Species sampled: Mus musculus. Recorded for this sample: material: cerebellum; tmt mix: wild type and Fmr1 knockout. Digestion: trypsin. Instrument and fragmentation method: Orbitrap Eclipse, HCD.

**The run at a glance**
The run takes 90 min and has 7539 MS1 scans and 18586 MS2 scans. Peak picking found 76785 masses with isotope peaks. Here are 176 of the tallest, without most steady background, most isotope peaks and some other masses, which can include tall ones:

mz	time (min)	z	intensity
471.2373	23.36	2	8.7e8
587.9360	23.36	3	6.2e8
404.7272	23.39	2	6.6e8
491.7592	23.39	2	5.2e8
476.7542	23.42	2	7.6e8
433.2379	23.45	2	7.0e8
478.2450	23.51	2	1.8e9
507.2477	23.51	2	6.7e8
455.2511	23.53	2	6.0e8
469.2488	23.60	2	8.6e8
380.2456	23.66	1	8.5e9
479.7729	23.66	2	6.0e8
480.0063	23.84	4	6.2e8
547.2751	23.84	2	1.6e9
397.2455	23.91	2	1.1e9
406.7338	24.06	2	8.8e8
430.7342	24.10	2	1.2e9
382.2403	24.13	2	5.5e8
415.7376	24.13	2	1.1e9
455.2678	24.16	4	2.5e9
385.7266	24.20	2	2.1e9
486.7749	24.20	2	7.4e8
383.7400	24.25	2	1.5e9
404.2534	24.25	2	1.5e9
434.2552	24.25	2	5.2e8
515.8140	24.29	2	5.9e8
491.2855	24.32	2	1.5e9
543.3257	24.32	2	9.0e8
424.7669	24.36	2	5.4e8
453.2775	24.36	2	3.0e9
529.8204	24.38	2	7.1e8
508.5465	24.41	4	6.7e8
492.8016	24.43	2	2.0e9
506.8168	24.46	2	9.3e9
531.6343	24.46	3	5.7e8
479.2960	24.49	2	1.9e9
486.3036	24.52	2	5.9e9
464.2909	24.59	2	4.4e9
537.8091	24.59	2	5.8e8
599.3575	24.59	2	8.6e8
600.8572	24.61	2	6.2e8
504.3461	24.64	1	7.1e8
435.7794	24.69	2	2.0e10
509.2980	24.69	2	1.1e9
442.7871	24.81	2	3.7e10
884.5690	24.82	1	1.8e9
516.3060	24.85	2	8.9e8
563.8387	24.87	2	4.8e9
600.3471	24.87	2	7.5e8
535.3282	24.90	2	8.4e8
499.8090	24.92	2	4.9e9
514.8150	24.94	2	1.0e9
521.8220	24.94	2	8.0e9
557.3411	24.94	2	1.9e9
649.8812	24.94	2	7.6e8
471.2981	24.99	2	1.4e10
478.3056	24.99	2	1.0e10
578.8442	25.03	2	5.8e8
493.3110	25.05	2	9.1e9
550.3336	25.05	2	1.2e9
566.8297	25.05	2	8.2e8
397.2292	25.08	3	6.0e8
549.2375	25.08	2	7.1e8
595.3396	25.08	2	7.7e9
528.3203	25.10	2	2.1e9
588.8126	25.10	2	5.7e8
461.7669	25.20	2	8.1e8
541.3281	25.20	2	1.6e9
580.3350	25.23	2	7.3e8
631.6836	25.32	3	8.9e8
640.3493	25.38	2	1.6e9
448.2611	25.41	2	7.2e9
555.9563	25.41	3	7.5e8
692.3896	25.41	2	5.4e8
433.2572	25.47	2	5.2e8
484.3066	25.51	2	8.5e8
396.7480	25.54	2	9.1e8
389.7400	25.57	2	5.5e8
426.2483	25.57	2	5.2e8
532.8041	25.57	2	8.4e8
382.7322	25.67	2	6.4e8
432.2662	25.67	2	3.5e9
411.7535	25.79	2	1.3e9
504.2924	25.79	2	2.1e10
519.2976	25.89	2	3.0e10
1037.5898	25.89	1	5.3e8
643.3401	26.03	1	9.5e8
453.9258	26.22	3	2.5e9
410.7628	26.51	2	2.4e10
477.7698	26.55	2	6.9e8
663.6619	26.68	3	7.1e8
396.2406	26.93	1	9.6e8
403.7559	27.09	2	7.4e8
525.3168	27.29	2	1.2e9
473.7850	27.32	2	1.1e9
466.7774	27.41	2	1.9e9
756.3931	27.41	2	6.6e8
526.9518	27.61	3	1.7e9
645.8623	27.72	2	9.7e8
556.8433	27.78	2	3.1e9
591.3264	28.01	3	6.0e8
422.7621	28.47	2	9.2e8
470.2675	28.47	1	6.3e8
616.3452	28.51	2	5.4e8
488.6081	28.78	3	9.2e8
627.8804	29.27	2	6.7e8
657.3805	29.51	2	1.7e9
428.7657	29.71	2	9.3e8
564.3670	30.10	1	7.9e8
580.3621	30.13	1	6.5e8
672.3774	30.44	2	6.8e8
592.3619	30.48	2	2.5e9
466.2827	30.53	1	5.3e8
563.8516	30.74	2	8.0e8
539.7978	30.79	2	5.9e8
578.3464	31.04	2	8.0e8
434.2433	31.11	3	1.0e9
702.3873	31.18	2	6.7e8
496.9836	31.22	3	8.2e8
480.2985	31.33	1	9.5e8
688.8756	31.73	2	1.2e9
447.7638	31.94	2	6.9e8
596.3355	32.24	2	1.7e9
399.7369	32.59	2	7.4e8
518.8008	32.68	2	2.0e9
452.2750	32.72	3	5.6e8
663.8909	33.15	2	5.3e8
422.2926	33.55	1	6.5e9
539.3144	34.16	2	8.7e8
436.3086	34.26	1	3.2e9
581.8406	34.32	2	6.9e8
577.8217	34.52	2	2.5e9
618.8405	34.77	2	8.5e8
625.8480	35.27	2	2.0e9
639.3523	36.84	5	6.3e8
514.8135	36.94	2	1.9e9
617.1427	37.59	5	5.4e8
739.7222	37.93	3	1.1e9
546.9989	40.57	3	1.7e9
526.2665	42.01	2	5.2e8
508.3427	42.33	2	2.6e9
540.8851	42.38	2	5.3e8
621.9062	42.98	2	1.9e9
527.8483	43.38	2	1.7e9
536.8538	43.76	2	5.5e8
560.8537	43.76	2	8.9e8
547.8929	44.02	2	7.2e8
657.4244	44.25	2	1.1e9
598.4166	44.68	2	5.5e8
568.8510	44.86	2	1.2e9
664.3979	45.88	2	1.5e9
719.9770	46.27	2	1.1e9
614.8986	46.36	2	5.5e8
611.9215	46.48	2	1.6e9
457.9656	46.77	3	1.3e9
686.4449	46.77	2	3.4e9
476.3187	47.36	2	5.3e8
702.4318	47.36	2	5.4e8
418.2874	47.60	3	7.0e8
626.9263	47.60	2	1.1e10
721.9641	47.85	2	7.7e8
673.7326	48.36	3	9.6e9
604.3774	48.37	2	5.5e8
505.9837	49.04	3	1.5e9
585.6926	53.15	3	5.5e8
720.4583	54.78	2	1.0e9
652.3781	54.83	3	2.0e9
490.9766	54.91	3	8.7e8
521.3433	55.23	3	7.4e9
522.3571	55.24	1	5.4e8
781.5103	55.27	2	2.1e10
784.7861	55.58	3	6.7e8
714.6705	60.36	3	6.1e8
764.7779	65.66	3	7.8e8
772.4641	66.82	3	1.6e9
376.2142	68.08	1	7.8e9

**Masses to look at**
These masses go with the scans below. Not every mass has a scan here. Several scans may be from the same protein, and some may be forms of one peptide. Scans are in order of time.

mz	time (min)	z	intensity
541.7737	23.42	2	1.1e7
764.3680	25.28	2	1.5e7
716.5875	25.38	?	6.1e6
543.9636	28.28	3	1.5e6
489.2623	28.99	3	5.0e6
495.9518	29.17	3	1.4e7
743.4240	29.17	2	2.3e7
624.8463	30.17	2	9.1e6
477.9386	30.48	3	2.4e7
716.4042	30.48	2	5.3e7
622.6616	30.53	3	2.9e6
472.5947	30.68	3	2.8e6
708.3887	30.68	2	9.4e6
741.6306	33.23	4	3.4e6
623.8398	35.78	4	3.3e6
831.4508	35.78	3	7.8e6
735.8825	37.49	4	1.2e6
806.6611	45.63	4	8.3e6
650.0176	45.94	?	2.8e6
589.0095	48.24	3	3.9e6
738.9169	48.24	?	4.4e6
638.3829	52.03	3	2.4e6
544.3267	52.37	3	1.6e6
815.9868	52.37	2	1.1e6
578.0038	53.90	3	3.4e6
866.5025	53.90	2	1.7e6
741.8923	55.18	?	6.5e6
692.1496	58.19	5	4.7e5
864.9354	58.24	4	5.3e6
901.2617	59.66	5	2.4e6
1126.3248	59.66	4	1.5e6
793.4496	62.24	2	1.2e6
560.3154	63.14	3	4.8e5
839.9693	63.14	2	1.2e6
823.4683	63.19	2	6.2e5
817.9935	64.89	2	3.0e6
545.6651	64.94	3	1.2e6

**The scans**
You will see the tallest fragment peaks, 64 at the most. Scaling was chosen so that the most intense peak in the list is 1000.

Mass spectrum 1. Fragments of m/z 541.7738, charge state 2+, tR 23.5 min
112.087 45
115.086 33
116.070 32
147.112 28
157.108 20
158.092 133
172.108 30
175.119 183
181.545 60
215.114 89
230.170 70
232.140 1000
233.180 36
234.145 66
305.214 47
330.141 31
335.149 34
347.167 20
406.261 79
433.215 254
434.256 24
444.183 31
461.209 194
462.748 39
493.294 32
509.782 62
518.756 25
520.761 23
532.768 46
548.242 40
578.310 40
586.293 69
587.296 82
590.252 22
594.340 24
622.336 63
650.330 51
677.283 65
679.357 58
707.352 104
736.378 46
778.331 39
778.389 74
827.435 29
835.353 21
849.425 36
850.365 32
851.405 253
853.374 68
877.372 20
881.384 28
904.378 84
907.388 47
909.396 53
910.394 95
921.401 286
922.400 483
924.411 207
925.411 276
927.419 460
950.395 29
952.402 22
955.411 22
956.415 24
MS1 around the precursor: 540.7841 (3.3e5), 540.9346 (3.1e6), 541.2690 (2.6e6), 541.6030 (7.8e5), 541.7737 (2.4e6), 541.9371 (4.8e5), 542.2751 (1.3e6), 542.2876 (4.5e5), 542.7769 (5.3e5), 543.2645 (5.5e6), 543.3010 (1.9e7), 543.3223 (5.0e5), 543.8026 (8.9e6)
Marked peaks: y1 = 175.119, y2 = 232.140, y3 = 347.167, y5 = 461.209, y6 = 590.252, y7 = 677.283, b1 = 406.261, b2 = 493.294, b3 = 622.336, b4 = 679.357, b5 = 736.378, b6 = 851.405, y1-H2O = 157.108, y1-NH3 = 158.092, y2-NH3 = 215.114, y3-NH3 = 330.141, y5-NH3 = 444.183, a3 = 594.340, precursor-H2O^2 = 532.768, imm R-NH3 = 112.087, cleaved tag = 305.214
Interpretation: [+304.2071]-TSEGGDGR
Estimated probability: 99%

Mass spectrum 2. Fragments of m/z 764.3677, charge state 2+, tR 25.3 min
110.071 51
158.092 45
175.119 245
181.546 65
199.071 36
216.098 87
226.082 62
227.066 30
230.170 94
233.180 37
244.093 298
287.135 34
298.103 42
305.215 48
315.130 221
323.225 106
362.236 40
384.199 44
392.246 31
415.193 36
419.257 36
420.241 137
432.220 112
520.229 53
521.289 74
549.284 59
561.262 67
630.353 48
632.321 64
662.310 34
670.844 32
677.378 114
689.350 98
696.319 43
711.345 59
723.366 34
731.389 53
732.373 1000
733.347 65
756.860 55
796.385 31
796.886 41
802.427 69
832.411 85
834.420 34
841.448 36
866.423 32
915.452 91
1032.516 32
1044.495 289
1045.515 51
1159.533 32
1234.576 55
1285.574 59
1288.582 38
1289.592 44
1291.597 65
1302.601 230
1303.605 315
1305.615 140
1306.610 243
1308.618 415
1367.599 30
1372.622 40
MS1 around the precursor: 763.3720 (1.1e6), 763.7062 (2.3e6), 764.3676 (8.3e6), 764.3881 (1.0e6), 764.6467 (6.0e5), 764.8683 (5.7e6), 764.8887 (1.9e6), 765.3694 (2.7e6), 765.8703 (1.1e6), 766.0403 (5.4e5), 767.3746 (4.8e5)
Marked peaks: y1 = 175.119, y3 = 432.220, y4 = 561.262, y5 = 662.310, y6 = 733.347, y7 = 832.411, b1 = 420.241, b2 = 549.284, b3 = 696.319, b5 = 866.423, y1-NH3 = 158.092, y2-NH3 = 287.135, y3-NH3 = 415.193, y8-CH4SO = 915.452, y9-CH4SO = 1044.495, b3-CH4SO = 632.321, b4-CH4SO = 731.389, b5-CH4SO = 802.427, b7-CH4SO = 1032.516, a1 = 392.246, a2 = 521.289, precursor-CH4SO^2 = 732.373, cleaved tag = 305.215
Interpretation: [+304.2071]-DEM[+15.9949]VATEQER
Estimated probability: 99%

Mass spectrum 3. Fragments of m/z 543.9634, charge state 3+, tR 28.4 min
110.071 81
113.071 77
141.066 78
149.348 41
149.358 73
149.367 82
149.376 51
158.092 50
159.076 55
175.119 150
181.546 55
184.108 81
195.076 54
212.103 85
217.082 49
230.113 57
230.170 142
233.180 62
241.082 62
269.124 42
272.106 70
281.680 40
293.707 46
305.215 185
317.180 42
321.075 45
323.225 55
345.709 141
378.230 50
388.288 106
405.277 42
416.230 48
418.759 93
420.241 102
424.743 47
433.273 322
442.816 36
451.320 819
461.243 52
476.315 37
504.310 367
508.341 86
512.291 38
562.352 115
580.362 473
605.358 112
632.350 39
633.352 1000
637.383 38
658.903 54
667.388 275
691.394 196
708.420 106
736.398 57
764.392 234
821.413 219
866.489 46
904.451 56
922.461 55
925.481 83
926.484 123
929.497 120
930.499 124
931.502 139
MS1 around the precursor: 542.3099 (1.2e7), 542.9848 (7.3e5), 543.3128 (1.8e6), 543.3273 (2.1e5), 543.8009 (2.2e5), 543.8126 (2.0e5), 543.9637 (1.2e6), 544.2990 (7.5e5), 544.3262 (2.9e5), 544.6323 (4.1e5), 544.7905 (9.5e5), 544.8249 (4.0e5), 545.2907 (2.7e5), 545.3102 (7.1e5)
Marked peaks: y1 = 451.320, y2 = 580.362, y3 = 708.420, y5 = 866.489, b1 = 433.273, b2 = 504.310, b3 = 633.352, b4 = 764.392, b5 = 821.413, b6 = 922.461, y2-H2O = 562.352, y2-H2O^2 = 281.680, y3-NH3 = 691.394, y3-H2O^2 = 345.709, y5-H2O^2 = 424.743, b6-H2O = 904.451, a1 = 405.277, a2 = 476.315, a3 = 605.358, a4 = 736.398, internal GT-H2O = 141.066, internal GT = 159.076, internal TQ-H2O = 212.103, internal TQ = 230.113, cleaved tag = 305.215
Interpretation: [+304.2071]-QAEMGTQEK[+304.2071]
Estimated probability: 99%

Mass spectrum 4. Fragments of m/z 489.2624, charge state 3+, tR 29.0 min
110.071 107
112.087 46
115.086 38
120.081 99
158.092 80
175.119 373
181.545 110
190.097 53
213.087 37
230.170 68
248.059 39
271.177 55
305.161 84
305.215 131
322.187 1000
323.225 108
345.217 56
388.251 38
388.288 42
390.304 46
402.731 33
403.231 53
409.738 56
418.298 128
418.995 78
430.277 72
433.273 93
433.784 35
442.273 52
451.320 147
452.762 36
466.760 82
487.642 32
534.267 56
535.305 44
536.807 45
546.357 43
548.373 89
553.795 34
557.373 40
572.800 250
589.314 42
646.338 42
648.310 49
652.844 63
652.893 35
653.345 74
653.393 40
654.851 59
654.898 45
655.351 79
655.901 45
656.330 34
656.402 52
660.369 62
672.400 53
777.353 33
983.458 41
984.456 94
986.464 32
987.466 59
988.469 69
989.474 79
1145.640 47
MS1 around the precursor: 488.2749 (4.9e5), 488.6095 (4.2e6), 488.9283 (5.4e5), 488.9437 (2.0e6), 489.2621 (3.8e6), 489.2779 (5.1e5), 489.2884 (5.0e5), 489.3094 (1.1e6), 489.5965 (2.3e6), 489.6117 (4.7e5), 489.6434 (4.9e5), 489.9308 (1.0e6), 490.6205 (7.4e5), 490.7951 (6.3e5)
Marked peaks: y1 = 175.119, y2 = 322.187, y4 = 534.267, y5 = 648.310, y6 = 777.353, b1 = 418.298, b3^2 = 345.217, b4^2 = 409.738, b5^2 = 466.760, b7^2 = 572.800, b8^2 = 646.338, y1-NH3 = 158.092, y2-NH3 = 305.161, b2-NH3 = 557.373, b3-NH3 = 672.400, a1 = 390.304, internal PD = 213.087, imm R-NH3 = 112.087, imm F = 120.081, cleaved tag = 305.215
Interpretation: [+304.2071]-LRDENPDFR
Estimated probability: 99%

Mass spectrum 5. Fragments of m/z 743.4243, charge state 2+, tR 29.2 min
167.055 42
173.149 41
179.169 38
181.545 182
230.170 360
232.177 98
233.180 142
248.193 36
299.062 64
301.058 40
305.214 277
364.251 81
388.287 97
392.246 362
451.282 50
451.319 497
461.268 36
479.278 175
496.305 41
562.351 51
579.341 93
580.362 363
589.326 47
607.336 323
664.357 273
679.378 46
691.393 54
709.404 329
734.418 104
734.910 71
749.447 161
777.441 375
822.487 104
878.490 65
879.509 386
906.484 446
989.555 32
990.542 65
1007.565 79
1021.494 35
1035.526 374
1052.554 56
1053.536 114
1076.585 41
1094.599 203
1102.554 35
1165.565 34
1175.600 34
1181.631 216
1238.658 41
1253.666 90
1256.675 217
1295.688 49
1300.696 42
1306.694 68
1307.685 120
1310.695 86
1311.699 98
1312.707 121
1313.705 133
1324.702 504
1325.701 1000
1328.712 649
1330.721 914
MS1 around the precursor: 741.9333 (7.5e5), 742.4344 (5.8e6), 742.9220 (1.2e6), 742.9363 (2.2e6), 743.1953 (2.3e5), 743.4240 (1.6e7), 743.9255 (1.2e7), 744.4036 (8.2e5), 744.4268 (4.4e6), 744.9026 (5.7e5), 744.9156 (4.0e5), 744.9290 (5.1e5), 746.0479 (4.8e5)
Marked peaks: y1 = 451.319, y2 = 580.362, y3 = 709.404, y4 = 822.487, y5 = 879.509, y6 = 1007.565, y7 = 1094.599, b1 = 392.246, b2 = 479.278, b3 = 607.336, b4 = 664.357, b5 = 777.441, b6 = 906.484, b7 = 1035.526, y2-H2O = 562.351, y3-H2O = 691.393, y6-H2O = 989.555, y6-NH3 = 990.542, y7-H2O = 1076.585, b2-H2O = 461.268, b3-H2O = 589.326, a1 = 364.251, a2 = 451.282, a3 = 579.341, a5 = 749.447, a6 = 878.490, precursor-H2O^2 = 734.418, precursor-NH3^2 = 734.910, cleaved tag = 305.214
Interpretation: [+304.2071]-SSQGLEEK[+304.2071]
Estimated probability: 99%

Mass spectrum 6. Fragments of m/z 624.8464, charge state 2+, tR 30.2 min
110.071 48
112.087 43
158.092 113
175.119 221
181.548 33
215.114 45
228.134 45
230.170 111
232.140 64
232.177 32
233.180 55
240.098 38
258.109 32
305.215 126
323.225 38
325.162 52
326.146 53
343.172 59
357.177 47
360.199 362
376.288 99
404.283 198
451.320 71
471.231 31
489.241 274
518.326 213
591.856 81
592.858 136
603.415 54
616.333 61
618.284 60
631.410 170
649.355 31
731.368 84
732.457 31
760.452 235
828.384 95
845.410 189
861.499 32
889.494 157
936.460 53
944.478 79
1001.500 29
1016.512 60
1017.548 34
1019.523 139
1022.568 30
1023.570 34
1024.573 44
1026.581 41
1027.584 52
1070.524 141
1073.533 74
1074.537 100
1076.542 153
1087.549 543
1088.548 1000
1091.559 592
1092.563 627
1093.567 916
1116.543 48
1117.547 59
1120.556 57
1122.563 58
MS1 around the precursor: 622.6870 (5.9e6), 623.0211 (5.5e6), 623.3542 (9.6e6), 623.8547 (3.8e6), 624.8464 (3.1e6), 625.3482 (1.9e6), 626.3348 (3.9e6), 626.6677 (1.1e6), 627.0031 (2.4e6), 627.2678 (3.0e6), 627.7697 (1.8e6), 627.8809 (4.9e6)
Marked peaks: y1 = 175.119, y2 = 232.140, y3 = 360.199, y4 = 489.241, y5 = 618.284, y6 = 731.368, y7 = 845.410, b1 = 404.283, b2 = 518.326, b3 = 631.410, b4 = 760.452, b5 = 889.494, b6 = 1017.548, y1-NH3 = 158.092, y2-NH3 = 215.114, y3-NH3 = 343.172, y4-H2O = 471.231, y7-NH3 = 828.384, a1 = 376.288, a3 = 603.415, a4 = 732.457, a5 = 861.499, precursor-NH3^2 = 616.333, internal NLE = 357.177, imm R-NH3 = 112.087, cleaved tag = 305.215
Interpretation: [+304.2071]-VNLEEQGR
Estimated probability: 99%

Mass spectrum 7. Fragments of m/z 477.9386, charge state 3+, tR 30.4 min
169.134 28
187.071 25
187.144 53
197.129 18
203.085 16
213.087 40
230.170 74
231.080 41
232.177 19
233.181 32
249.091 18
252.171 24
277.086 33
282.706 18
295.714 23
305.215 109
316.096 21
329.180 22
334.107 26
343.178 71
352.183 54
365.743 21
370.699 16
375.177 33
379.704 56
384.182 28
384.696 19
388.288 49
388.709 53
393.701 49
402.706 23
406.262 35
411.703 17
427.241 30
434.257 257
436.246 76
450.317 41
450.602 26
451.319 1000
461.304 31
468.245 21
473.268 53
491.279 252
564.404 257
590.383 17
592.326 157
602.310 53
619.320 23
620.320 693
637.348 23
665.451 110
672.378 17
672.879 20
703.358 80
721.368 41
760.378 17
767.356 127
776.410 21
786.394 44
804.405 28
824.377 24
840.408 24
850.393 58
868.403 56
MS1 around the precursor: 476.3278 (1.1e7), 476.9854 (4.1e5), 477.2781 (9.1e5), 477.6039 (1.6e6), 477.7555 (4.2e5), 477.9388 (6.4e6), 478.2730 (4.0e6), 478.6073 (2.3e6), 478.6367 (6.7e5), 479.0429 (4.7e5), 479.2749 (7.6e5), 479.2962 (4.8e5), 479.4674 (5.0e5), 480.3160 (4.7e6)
Marked peaks: y1 = 451.319, y2 = 564.404, y2^2 = 282.706, y3 = 665.451, b1 = 434.257, b2 = 491.279, b3 = 620.320, b4 = 767.356, b5 = 868.403, b2-H2O = 473.268, b3-H2O = 602.310, b4-CH4SO = 703.358, b5-CH4SO = 804.405, b5-H2O = 850.393, a1 = 406.262, a3 = 592.326, a5 = 840.408, internal GE = 187.071, internal M[+15.9949]T-H2O = 231.080, internal M[+15.9949]T = 249.091, internal EM[+15.9949] = 277.086, internal GEM[+15.9949]-H2O = 316.096, internal GEM[+15.9949] = 334.107, cleaved tag = 305.215
Interpretation: [+304.2071]-EGEM[+15.9949]TLK[+304.2071]
Estimated probability: 99%

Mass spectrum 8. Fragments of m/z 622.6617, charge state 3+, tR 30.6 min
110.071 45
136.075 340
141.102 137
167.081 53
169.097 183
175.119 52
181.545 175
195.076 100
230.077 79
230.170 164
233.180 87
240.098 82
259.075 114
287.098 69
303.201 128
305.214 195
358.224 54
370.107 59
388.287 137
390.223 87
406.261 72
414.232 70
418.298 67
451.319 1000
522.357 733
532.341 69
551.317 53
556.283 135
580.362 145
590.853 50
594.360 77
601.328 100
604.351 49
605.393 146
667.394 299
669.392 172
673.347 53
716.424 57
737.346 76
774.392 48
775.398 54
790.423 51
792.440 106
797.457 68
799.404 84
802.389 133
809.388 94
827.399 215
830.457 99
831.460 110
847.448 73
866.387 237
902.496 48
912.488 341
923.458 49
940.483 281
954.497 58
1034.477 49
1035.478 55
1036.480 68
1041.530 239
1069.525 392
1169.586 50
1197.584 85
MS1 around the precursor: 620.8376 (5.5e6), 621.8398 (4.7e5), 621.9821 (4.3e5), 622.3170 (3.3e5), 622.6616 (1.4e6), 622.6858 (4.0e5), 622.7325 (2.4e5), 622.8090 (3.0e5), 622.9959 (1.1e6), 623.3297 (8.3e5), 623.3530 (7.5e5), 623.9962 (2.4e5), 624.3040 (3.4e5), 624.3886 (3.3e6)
Marked peaks: y1 = 451.319, y2 = 522.357, y3 = 669.392, y4 = 797.457, b2 = 230.077, b3 = 287.098, b5 = 556.283, b8 = 827.399, b9 = 940.483, b10 = 1069.525, b11 = 1197.584, y3-CH4SO = 605.393, b8-H2O = 809.388, b9-NH3 = 923.458, a8 = 799.404, a9 = 912.488, a10 = 1041.530, a11 = 1169.586, precursor-CH4SO^3 = 601.328, cleaved tag = 305.214
Interpretation: DNGIRPSSLEQM[+15.9949]AK[+304.2071]
Estimated probability: 99%

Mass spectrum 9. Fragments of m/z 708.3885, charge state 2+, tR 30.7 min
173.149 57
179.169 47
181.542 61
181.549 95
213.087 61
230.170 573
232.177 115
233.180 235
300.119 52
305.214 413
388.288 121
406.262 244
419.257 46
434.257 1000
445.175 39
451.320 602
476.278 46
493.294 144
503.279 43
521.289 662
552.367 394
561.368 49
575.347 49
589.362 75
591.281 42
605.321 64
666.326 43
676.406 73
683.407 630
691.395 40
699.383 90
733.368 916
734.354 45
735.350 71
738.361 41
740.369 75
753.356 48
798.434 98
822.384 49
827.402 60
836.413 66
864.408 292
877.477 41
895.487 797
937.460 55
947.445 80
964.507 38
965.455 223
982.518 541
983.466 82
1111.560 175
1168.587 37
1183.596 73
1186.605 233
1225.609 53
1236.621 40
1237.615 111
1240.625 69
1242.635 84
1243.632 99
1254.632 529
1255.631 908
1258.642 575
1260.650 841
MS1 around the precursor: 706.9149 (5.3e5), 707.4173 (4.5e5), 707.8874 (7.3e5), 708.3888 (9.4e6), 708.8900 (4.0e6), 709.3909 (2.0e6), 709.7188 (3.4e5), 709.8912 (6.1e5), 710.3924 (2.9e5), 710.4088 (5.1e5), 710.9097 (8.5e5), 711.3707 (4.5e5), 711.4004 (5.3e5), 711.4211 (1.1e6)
Marked peaks: y1 = 451.320, y2 = 552.367, y3 = 683.407, y4 = 798.434, y5 = 895.487, y6 = 982.518, b1 = 434.257, b2 = 521.289, b4 = 733.368, b5 = 864.408, b6 = 965.455, y5-H2O = 877.477, y6-H2O = 964.507, b2-H2O = 503.279, b6-H2O = 947.445, a1 = 406.262, a2 = 493.294, a5 = 836.413, a6 = 937.460, precursor-H2O^2 = 699.383, internal PD = 213.087, internal SPD = 300.119, internal PDMT = 445.175, cleaved tag = 305.214
Interpretation: [+304.2071]-ESPDMTK[+304.2071]
Estimated probability: 99%

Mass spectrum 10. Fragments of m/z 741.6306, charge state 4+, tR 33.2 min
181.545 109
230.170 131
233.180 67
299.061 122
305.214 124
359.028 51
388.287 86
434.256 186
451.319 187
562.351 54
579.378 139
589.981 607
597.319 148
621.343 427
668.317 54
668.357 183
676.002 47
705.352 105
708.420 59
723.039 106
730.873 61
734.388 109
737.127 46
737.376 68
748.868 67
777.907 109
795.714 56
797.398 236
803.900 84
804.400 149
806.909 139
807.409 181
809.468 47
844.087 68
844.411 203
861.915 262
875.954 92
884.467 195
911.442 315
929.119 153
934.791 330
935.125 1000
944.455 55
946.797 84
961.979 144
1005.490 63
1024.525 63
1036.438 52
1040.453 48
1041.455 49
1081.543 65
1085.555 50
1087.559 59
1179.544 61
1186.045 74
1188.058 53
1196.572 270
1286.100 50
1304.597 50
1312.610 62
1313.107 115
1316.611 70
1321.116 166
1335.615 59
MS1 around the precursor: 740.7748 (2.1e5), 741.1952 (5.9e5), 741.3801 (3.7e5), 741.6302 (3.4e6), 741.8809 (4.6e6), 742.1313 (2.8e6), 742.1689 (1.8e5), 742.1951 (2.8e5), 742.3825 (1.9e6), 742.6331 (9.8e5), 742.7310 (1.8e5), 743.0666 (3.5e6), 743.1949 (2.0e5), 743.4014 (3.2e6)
Marked peaks: y1 = 451.319, y2 = 579.378, y3 = 708.420, y4 = 809.468, y7^2 = 621.343, y9^2 = 734.388, y10^2 = 777.907, y12^2 = 884.467, y12^3 = 589.981, y16^3 = 723.039, y19^3 = 844.087, b1 = 434.256, b2 = 597.319, b3 = 668.357, b4 = 797.398, b5 = 911.442, b6 = 1024.525, b7 = 1081.543, b8 = 1196.572, b10^2 = 705.352, b11^2 = 748.868, b13^2 = 861.915, b15^3 = 676.002, b18^3 = 795.714, y2-NH3 = 562.351, y12-NH3^2 = 875.954, y14-NH3^2 = 961.979, b8-NH3 = 1179.544, precursor-H2O^4 = 737.127, precursor-NH3^4 = 737.376, cleaved tag = 305.214
Interpretation: [+304.2071]-EYAENIGDGRSPEFRETEQK[+304.2071]
Estimated probability: 99%

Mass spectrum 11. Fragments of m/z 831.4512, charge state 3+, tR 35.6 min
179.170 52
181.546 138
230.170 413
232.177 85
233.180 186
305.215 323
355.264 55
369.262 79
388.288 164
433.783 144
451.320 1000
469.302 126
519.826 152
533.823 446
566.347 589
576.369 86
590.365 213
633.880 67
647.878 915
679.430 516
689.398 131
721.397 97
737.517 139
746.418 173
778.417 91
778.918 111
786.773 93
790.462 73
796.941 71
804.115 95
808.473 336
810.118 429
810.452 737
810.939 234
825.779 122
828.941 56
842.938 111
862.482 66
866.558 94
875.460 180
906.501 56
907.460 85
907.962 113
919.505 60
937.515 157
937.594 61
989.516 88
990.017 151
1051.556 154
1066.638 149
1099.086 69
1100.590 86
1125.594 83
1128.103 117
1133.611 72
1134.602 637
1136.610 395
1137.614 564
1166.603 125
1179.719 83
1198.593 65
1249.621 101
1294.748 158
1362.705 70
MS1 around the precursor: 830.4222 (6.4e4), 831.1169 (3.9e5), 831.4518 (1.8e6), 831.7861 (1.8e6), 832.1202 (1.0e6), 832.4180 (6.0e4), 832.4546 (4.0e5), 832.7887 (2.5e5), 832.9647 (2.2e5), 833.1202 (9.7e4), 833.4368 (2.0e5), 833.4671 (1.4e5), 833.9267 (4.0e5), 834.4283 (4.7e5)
Marked peaks: y1 = 451.320, y2 = 566.347, y3 = 679.430, y4 = 808.473, y5 = 937.515, y6 = 1051.556, y7 = 1198.593, b1 = 737.517, b1^2 = 369.262, b2 = 866.558, b2^2 = 433.783, b3 = 937.594, b3^2 = 469.302, b4 = 1066.638, b4^2 = 533.823, b5 = 1179.719, b5^2 = 590.365, b6 = 1294.748, b6^2 = 647.878, b7^2 = 721.397, b8^2 = 778.417, b9^2 = 842.938, b10^2 = 907.460, y4-H2O = 790.462, y5-H2O = 919.505, y7-CH4SO = 1134.602, y8-CH4SO = 1249.621, y9-CH4SO = 1362.705, precursor-CH4SO^3 = 810.118, precursor-NH3^3 = 825.779, cleaved tag = 305.215, b8^2 M+1 = 778.918, precursor-CH4SO^3 M+1 = 810.452, b10^2 M+1 = 907.962
Interpretation: [+304.2071]-K[+304.2071]EAELDM[+15.9949]NEELDK[+304.2071]
Estimated probability: 99%

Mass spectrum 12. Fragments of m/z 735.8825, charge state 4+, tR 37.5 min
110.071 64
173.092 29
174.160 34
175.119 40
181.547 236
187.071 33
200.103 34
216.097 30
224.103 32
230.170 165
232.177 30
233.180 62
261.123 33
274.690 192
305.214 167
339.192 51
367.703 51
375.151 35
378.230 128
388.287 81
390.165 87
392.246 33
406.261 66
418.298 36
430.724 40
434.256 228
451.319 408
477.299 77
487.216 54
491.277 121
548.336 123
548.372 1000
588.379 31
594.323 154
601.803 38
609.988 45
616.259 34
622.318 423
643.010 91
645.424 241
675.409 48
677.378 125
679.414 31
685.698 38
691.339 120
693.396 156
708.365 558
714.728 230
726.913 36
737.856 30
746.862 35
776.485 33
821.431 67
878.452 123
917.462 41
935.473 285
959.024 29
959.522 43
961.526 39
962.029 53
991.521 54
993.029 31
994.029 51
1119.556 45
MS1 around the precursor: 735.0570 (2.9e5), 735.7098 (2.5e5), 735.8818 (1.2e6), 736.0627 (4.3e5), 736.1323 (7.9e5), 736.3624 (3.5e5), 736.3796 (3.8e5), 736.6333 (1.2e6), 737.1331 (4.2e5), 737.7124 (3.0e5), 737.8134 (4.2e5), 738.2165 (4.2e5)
Marked peaks: y1 = 451.319, y2 = 548.372, y2^2 = 274.690, y4 = 776.485, b1 = 406.261, b2 = 477.299, b3 = 548.336, b4 = 677.378, b6 = 821.431, b7 = 878.452, b8 = 935.473, b10 = 1119.556, b8-H2O = 917.462, internal ATSD = 375.151, cleaved tag = 305.214
Interpretation: [+304.2071]-TAAEGSGGPSTSQGVDAQATSDIPK[+304.2071]
Estimated probability: 90%

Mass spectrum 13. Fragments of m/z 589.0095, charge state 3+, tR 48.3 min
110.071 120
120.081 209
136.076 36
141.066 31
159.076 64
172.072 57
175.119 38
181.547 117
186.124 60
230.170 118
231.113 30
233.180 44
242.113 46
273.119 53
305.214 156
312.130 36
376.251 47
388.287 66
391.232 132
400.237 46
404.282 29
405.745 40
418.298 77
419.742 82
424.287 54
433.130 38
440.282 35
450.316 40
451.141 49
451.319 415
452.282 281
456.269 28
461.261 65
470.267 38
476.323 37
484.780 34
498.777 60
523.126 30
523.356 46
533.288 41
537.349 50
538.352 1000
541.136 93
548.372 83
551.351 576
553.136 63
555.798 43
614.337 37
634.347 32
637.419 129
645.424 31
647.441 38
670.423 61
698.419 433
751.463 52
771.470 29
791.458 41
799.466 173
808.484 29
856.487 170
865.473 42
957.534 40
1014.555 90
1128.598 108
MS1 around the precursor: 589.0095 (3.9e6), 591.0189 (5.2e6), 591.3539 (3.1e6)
Marked peaks: y1 = 451.319, y2 = 538.352, y3 = 637.419, y4 = 751.463, y5 = 808.484, b1 = 452.282, b2 = 551.351, b3 = 698.419, b4 = 799.466, b5 = 856.487, b6 = 957.534, b7 = 1014.555, b8 = 1128.598, y5-NH3 = 791.458, a1 = 424.287, a2 = 523.356, a3 = 670.423, a4 = 771.470, internal TG-H2O = 141.066, internal TG = 159.076, internal GN = 172.072, internal TGN = 273.119, imm F = 120.081, cleaved tag = 305.214
Interpretation: [+304.2071]-FVFTGTGNVSK[+304.2071]
Estimated probability: 99%

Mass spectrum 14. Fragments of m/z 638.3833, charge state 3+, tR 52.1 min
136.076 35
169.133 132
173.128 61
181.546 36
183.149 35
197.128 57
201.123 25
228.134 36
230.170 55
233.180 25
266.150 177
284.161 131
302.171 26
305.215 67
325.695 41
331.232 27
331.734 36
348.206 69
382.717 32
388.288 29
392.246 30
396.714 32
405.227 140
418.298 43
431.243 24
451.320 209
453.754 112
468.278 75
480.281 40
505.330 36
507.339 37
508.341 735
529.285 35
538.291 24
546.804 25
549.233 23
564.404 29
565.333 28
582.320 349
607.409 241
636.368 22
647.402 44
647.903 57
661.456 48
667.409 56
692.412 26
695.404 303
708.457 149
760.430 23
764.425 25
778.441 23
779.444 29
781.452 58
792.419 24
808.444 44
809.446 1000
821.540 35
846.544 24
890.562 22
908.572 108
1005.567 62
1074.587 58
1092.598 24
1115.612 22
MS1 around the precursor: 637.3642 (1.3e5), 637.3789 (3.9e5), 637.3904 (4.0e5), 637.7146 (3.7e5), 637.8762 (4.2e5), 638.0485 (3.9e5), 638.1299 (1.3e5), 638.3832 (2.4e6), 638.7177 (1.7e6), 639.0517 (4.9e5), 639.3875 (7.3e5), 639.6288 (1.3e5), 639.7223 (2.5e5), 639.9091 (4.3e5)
Marked peaks: y1 = 451.320, y2 = 508.341, y3 = 607.409, y4 = 708.457, y5 = 821.540, y6 = 908.572, b1 = 468.278, b2 = 582.320, b3 = 695.404, b4 = 809.446, b6 = 1005.567, b7 = 1092.598, y6-H2O = 890.562, b4-NH3 = 792.419, b7-H2O = 1074.587, a3 = 667.409, a4 = 781.452, internal PV-CO = 169.133, internal SL-CO = 173.128, internal PV = 197.128, internal SL = 201.123, internal NI = 228.134, internal PVS-H2O = 266.150, internal PVS = 284.161, internal SLT = 302.171, imm Y = 136.076, cleaved tag = 305.215
Interpretation: [+304.2071]-YNINPVSLTVGK[+304.2071]
Estimated probability: 99%

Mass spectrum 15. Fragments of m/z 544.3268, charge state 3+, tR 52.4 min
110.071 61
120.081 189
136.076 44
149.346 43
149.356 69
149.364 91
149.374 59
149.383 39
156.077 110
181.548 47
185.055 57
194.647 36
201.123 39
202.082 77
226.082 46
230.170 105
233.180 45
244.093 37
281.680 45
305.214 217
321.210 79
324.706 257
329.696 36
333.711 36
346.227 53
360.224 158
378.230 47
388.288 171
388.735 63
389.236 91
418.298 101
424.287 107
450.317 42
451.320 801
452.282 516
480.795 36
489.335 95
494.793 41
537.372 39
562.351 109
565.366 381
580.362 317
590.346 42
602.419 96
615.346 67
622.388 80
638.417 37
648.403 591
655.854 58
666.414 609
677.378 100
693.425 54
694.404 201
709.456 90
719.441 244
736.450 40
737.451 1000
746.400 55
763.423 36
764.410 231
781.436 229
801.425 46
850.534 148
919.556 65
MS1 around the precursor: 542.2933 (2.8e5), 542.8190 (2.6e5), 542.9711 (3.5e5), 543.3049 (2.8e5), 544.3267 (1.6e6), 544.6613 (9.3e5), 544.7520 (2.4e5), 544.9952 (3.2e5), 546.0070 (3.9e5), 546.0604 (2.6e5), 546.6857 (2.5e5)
Marked peaks: y1 = 451.320, y2 = 580.362, y3 = 694.404, y4 = 781.436, y8^2 = 590.346, b1 = 452.282, b2 = 565.366, b3 = 666.414, b4 = 737.451, b5 = 850.534, y2-H2O = 562.351, y2-H2O^2 = 281.680, y3-NH3 = 677.378, y4-H2O = 763.423, y4-NH3 = 764.410, b3-H2O = 648.403, b4-H2O = 719.441, b6-H2O = 919.556, a1 = 424.287, a2 = 537.372, a3 = 638.417, a4 = 709.456, internal LS = 201.123, internal SN = 202.082, internal NE-H2O = 226.082, internal NE = 244.093, imm F = 120.081, cleaved tag = 305.214
Interpretation: [+304.2071]-FLTALSNEK[+304.2071]
Estimated probability: 99%

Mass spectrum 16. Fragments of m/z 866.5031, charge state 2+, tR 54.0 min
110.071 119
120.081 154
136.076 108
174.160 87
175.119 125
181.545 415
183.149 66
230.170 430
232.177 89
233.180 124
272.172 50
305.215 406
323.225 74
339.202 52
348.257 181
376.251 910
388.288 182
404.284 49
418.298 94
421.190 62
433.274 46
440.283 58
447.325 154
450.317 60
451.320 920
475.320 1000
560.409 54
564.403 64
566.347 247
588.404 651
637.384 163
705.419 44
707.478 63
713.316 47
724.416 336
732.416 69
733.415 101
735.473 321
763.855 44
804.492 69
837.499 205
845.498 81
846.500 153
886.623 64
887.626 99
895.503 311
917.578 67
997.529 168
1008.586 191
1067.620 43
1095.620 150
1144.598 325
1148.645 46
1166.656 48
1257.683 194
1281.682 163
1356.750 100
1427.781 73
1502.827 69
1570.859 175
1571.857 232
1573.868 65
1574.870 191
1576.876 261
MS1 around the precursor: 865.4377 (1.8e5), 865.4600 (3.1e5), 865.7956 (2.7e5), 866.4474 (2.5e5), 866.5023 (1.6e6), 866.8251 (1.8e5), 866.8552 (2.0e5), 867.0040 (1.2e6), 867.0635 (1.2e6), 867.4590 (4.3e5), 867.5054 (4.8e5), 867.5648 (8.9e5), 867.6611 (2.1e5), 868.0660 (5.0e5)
Marked peaks: y1 = 451.320, y2 = 566.347, y3 = 637.384, y4 = 724.416, y5 = 837.499, y6 = 997.529, y7 = 1144.598, y8 = 1257.683, y9 = 1356.750, b1 = 376.251, b2 = 475.320, b3 = 588.404, b4 = 735.473, b5 = 895.503, b6 = 1008.586, b7 = 1095.620, b8 = 1166.656, b9 = 1281.682, b8-H2O = 1148.645, a1 = 348.257, a2 = 447.325, a3 = 560.409, a4 = 707.478, a7 = 1067.620, internal IFC[+57.0215] = 421.190, imm F = 120.081, cleaved tag = 305.215
Interpretation: [+304.2071]-AVIFC[+57.0215]LSADK[+304.2071]
Estimated probability: 99%

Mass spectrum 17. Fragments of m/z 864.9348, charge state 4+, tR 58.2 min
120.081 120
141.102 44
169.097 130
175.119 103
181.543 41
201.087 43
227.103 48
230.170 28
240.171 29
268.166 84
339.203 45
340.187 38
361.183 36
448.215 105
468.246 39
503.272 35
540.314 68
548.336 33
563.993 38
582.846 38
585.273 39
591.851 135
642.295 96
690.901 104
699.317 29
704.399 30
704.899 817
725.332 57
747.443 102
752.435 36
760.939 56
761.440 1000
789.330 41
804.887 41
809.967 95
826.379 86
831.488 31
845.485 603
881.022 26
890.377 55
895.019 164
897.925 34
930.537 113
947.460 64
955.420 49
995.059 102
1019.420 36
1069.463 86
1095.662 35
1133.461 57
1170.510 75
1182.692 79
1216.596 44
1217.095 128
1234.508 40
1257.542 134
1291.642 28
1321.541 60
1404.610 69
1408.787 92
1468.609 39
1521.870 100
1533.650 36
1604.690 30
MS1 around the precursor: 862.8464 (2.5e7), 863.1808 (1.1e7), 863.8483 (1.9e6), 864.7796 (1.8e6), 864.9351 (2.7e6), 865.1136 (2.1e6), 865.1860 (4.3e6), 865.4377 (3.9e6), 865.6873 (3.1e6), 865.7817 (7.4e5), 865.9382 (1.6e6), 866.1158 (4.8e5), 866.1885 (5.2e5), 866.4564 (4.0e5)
Marked peaks: y1 = 175.119, y3 = 361.183, y4 = 448.215, y5 = 585.273, y6 = 642.295, y7 = 789.330, y8 = 890.377, y9 = 1019.420, y10 = 1133.461, y11 = 1234.508, y12 = 1321.541, y13 = 1468.609, b6 = 1095.662, b6^2 = 548.336, b7 = 1182.692, b7^2 = 591.851, b9 = 1408.787, b9^2 = 704.899, b10 = 1521.870, b10^2 = 761.440, b11^2 = 809.967, b12^2 = 845.485, b13^2 = 895.019, b14^2 = 930.537, b15^2 = 995.059, y7-CH4SO = 725.332, y8-CH4SO = 826.379, y9-CH4SO = 955.420, y10-CH4SO = 1069.463, y11-CH4SO = 1170.510, y12-CH4SO = 1257.542, y13-CH4SO = 1404.610, y14-CH4SO = 1533.650, y15-CH4SO = 1604.690, b7-H2O^2 = 582.846, b10-H2O^2 = 752.435, internal PA-CO = 141.102, internal PA = 169.097, internal AE = 201.087, internal PE = 227.103, internal PAV = 268.166, internal PAVA = 339.203, internal PEL = 340.187, internal PAVAE = 468.246, imm F = 120.081
Interpretation: [+304.2071]-FRLNFLSPELPAVAEFSTNETM[+15.9949]GHSADR
Estimated probability: 99%

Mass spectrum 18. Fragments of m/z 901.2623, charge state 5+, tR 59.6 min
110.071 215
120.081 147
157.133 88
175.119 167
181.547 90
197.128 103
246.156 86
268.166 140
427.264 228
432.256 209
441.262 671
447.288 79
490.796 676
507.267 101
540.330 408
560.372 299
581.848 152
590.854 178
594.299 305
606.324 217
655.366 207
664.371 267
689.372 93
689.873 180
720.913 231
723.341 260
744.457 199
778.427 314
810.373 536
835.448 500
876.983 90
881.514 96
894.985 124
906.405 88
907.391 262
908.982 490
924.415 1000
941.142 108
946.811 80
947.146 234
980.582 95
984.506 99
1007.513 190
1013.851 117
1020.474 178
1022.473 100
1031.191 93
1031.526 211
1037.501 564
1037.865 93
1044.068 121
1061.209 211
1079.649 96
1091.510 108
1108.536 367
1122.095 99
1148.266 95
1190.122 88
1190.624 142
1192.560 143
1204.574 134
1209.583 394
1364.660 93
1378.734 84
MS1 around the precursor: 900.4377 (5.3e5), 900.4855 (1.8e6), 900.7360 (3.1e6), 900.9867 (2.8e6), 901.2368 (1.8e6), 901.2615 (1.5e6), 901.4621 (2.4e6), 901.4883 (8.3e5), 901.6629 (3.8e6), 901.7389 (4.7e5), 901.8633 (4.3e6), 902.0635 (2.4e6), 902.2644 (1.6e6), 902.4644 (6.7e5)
Marked peaks: y1 = 175.119, y2 = 246.156, y4 = 507.267, y5 = 594.299, y6 = 723.341, y7 = 810.373, y8 = 924.415, y9 = 1037.501, y10 = 1108.536, y11 = 1209.583, b2 = 447.288, b3 = 560.372, b5 = 744.457, b6 = 881.514, b6^2 = 441.262, b7 = 980.582, b7^2 = 490.796, b8 = 1079.649, b8^2 = 540.330, b9^2 = 590.854, b10^2 = 664.371, b11^2 = 720.913, b12^2 = 778.427, b13^2 = 835.448, b14^2 = 908.982, b19^2 = 1190.122, b23^3 = 946.811, b24^3 = 984.506, y8-H2O = 906.405, y8-NH3 = 907.391, y9-NH3 = 1020.474, y10-NH3 = 1091.510, y11-NH3 = 1192.560, b6-H2O^2 = 432.256, b9-H2O^2 = 581.848, b10-H2O^2 = 655.366, imm H = 110.071, imm F = 120.081, b23^3 M+1 = 947.146, b19^2 M+1 = 1190.624
Interpretation: [+304.2071]-AALPSHVVTM[+15.9949]LDNFPTNLHPM[+15.9949]SQLSAAITALNSESNFAR
Estimated probability: 99%

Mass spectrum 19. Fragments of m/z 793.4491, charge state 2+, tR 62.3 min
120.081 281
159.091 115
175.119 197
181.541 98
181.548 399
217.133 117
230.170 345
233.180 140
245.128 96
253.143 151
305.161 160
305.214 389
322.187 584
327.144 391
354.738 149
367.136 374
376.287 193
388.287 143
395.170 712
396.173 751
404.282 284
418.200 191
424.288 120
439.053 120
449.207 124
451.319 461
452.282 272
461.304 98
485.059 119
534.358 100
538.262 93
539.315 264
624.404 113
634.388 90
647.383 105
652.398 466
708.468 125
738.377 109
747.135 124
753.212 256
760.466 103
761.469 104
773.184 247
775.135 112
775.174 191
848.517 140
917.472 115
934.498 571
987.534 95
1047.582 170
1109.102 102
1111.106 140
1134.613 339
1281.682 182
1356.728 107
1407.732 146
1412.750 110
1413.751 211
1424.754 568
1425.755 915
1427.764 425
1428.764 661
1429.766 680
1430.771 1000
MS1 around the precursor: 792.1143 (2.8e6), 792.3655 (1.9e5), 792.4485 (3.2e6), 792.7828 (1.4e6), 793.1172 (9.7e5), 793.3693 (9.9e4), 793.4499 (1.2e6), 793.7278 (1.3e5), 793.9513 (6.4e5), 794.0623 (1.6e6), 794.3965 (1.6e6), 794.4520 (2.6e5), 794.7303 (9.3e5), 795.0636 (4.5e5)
Marked peaks: y1 = 175.119, y2 = 322.187, y4 = 538.262, y6 = 738.377, y8 = 934.498, y9 = 1047.582, y10 = 1134.613, b1 = 452.282, b2 = 539.315, b3 = 652.398, b5 = 848.517, y2-NH3 = 305.161, y8-NH3 = 917.472, b3-H2O = 634.388, a1 = 424.288, a3 = 624.404, imm F = 120.081, cleaved tag = 305.214
Interpretation: [+304.2071]-FSLPVSLSEFR
Estimated probability: 99%

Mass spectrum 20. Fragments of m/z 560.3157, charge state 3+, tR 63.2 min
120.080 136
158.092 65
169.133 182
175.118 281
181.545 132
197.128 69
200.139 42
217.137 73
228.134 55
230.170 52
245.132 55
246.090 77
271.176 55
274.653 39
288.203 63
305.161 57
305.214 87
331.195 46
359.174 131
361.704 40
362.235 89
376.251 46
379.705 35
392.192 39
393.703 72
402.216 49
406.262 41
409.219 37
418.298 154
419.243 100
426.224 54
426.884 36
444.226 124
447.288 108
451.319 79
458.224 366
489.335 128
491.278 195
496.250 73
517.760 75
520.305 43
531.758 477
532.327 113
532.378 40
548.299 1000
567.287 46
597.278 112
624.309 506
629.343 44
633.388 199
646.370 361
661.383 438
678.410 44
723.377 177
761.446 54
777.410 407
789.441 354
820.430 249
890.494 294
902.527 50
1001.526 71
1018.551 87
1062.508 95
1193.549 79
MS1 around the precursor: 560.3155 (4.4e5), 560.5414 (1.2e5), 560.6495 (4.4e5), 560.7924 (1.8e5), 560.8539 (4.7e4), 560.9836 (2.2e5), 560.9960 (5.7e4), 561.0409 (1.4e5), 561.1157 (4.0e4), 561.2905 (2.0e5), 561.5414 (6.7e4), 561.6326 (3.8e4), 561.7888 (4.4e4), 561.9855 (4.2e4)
Marked peaks: y1 = 175.118, y2 = 288.203, y3 = 419.243, y4 = 532.327, y5 = 646.370, y6 = 777.410, y7 = 890.494, y8 = 1018.551, b1 = 362.235, b2 = 491.278, b3 = 548.299, b4 = 661.383, b5 = 789.441, b6 = 902.527, y1-NH3 = 158.092, y2-NH3 = 271.176, y3-NH3 = 402.216, y5-NH3 = 629.343, y8-NH3 = 1001.526, a3 = 520.305, a4 = 633.388, a5 = 761.446, internal NL-CO = 200.139, internal LM-CO = 217.137, internal NL = 228.134, internal LM = 245.132, internal MN = 246.090, internal LMN = 359.174, cleaved tag = 305.214
Interpretation: [+304.2071]-GEGLQLMNLMLR
Estimated probability: 99%

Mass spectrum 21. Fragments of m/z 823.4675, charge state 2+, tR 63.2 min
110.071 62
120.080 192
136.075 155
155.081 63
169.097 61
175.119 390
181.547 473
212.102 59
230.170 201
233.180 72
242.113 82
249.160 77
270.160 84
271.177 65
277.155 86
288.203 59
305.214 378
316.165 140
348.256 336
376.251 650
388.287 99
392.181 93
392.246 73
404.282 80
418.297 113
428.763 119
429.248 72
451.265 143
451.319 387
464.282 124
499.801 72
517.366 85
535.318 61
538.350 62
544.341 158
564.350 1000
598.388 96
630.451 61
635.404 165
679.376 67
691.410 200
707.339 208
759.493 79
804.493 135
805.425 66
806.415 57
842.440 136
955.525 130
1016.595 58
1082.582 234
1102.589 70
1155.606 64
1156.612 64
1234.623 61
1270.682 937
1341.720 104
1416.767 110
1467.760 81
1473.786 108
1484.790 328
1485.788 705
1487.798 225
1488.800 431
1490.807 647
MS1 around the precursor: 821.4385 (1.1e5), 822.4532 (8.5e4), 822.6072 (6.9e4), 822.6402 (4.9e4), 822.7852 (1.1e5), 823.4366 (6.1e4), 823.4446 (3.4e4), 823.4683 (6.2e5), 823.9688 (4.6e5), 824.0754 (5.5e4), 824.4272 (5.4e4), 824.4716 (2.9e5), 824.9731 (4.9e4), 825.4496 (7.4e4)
Marked peaks: y1 = 175.119, y2 = 288.203, y3 = 451.265, y4 = 564.350, y5 = 679.376, y6 = 842.440, y7 = 955.525, y8 = 1102.589, y10 = 1270.682, b1 = 376.251, b3 = 544.341, b4 = 691.410, b5 = 804.493, b7 = 1082.582, y2-NH3 = 271.177, y9-NH3 = 1156.612, a1 = 348.256, internal PA = 169.097, internal LY-CO = 249.160, internal LY = 277.155, internal PAF = 316.165, internal LYD = 392.181, internal PAFL = 429.248, internal PAFLYD = 707.339, imm F = 120.080, imm Y = 136.075, cleaved tag = 305.214
Interpretation: [+304.2071]-APAFLYDIYLR
Estimated probability: 99%

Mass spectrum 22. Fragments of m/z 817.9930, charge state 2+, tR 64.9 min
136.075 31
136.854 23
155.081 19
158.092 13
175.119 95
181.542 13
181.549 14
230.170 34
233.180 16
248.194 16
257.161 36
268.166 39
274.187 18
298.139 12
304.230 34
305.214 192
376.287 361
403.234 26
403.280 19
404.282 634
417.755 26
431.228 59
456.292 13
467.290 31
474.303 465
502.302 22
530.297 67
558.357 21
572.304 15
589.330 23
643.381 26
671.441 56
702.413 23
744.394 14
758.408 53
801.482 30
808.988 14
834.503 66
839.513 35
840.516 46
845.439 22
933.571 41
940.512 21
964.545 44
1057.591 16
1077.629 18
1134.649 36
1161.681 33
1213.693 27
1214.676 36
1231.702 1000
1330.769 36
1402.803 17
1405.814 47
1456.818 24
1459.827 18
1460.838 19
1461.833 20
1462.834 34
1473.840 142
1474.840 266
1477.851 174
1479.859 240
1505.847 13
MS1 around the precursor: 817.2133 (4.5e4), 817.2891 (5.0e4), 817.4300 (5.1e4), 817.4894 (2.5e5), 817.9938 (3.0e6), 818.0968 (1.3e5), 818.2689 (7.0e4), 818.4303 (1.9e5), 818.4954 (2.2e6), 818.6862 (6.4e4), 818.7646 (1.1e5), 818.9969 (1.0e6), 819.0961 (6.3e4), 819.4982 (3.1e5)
Marked peaks: y1 = 175.119, y2 = 274.187, y4 = 474.303, y5 = 589.330, y6 = 702.413, y7 = 801.482, y8 = 964.545, y9 = 1077.629, y10 = 1134.649, y11 = 1231.702, b1 = 404.282, b3 = 558.357, b4 = 671.441, b5 = 834.503, b6 = 933.571, b8 = 1161.681, y1-NH3 = 158.092, y2-NH3 = 257.161, y4-H2O = 456.292, y5-NH3 = 572.304, y11-H2O = 1213.693, y11-NH3 = 1214.676, a1 = 376.287, precursor-H2O^2 = 808.988, internal PG = 155.081, internal PGL = 268.166, internal PGLY = 431.228, internal PGLYV = 530.297, internal PGLYVI = 643.381, imm Y = 136.075, cleaved tag = 305.214
Interpretation: [+304.2071]-VPGLYVIDSIVR
Estimated probability: 99%

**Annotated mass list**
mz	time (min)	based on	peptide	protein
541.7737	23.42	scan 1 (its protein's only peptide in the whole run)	[+304.2071]-TSEGGDGR	Setdb1 (rests on one peptide)
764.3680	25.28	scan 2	[+304.2071]-DEM[+15.9949]VATEQER	Atp2a2
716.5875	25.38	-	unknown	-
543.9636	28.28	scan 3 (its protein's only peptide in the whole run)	[+304.2071]-QAEMGTQEK[+304.2071]	Larp6 (rests on one peptide)
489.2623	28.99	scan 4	[+304.2071]-LRDENPDFR	Far1
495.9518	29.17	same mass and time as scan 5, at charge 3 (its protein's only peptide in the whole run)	[+304.2071]-SSQGLEEK[+304.2071]	Acin1 (rests on one peptide)
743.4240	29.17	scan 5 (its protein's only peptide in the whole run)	[+304.2071]-SSQGLEEK[+304.2071]	Acin1 (rests on one peptide)
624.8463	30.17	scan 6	[+304.2071]-VNLEEQGR	Setd2
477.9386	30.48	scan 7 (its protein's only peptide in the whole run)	[+304.2071]-EGEM[+15.9949]TLK[+304.2071]	Psma4 (rests on one peptide)
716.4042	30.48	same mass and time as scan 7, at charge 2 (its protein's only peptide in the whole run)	[+304.2071]-EGEM[+15.9949]TLK[+304.2071]	Psma4 (rests on one peptide)
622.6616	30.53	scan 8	DNGIRPSSLEQM[+15.9949]AK[+304.2071]	Hadhb
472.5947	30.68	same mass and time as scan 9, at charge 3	[+304.2071]-ESPDMTK[+304.2071]	Tial1
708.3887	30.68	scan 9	[+304.2071]-ESPDMTK[+304.2071]	Tial1
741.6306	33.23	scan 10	[+304.2071]-EYAENIGDGRSPEFRETEQK[+304.2071]	Ctnnbl1
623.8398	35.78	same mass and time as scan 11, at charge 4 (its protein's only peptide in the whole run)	[+304.2071]-K[+304.2071]EAELDM[+15.9949]NEELDK[+304.2071]	Pafah1b1 (rests on one peptide)
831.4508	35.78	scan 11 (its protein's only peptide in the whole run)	[+304.2071]-K[+304.2071]EAELDM[+15.9949]NEELDK[+304.2071]	Pafah1b1 (rests on one peptide)
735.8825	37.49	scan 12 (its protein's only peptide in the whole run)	[+304.2071]-TAAEGSGGPSTSQGVDAQATSDIPK[+304.2071]	Ercc3 (rests on one peptide)
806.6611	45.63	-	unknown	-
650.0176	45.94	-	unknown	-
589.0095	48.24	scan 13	[+304.2071]-FVFTGTGNVSK[+304.2071]	Aass
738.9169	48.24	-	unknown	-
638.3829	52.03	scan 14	[+304.2071]-YNINPVSLTVGK[+304.2071]	Aass
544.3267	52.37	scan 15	[+304.2071]-FLTALSNEK[+304.2071]	Setd2
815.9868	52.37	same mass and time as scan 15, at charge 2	[+304.2071]-FLTALSNEK[+304.2071]	Setd2
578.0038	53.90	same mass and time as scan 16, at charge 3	[+304.2071]-AVIFC[+57.0215]LSADK[+304.2071]	Dstn
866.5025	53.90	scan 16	[+304.2071]-AVIFC[+57.0215]LSADK[+304.2071]	Dstn
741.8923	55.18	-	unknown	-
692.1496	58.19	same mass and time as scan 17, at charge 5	[+304.2071]-FRLNFLSPELPAVAEFSTNETM[+15.9949]GHSADR	Hadhb
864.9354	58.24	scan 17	[+304.2071]-FRLNFLSPELPAVAEFSTNETM[+15.9949]GHSADR	Hadhb
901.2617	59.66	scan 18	[+304.2071]-AALPSHVVTM[+15.9949]LDNFPTNLHPM[+15.9949]SQLSAAITALNSESNFAR	Cs
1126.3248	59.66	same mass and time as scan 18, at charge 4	[+304.2071]-AALPSHVVTM[+15.9949]LDNFPTNLHPM[+15.9949]SQLSAAITALNSESNFAR	Cs
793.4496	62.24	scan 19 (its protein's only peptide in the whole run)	[+304.2071]-FSLPVSLSEFR	Nprl3 (rests on one peptide)
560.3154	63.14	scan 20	[+304.2071]-GEGLQLMNLMLR	Ctnnbl1
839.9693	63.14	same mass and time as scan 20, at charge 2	[+304.2071]-GEGLQLMNLMLR	Ctnnbl1
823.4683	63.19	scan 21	[+304.2071]-APAFLYDIYLR	Far1
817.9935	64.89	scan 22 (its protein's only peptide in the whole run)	[+304.2071]-VPGLYVIDSIVR	Scaf4 (or a close relative) (rests on one peptide)
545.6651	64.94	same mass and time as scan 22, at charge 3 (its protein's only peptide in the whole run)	[+304.2071]-VPGLYVIDSIVR	Scaf4 (or a close relative) (rests on one peptide)

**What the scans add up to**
- Scans 4 and 21: 2 peptides of Fatty acyl-CoA reductase 1 (Far1, Q922J9). These scans cover residues 68-76 and 359-369 of its 515 residues.
- Scans 6 and 15: 2 peptides of Histone-lysine N-methyltransferase SETD2 (Setd2, E9Q5F9). These scans cover residues 64-71 and 89-97 of its 2537 residues.
- Scans 8 and 17: 2 peptides of Trifunctional enzyme subunit beta, mitochondrial (Hadhb, Q99JY0). These scans cover residues 203-230 and 279-292 of its 475 residues.
- Scans 10 and 20: 2 peptides of Beta-catenin-like protein 1 (Ctnnbl1, Q9CWL8). These scans cover residues 333-344 and 535-554 of its 563 residues.
- Scans 13 and 14: 2 peptides of Alpha-aminoadipic semialdehyde synthase, mitochondrial (Aass, Q99K67). These scans cover residues 219-229 and 524-535 of its 926 residues.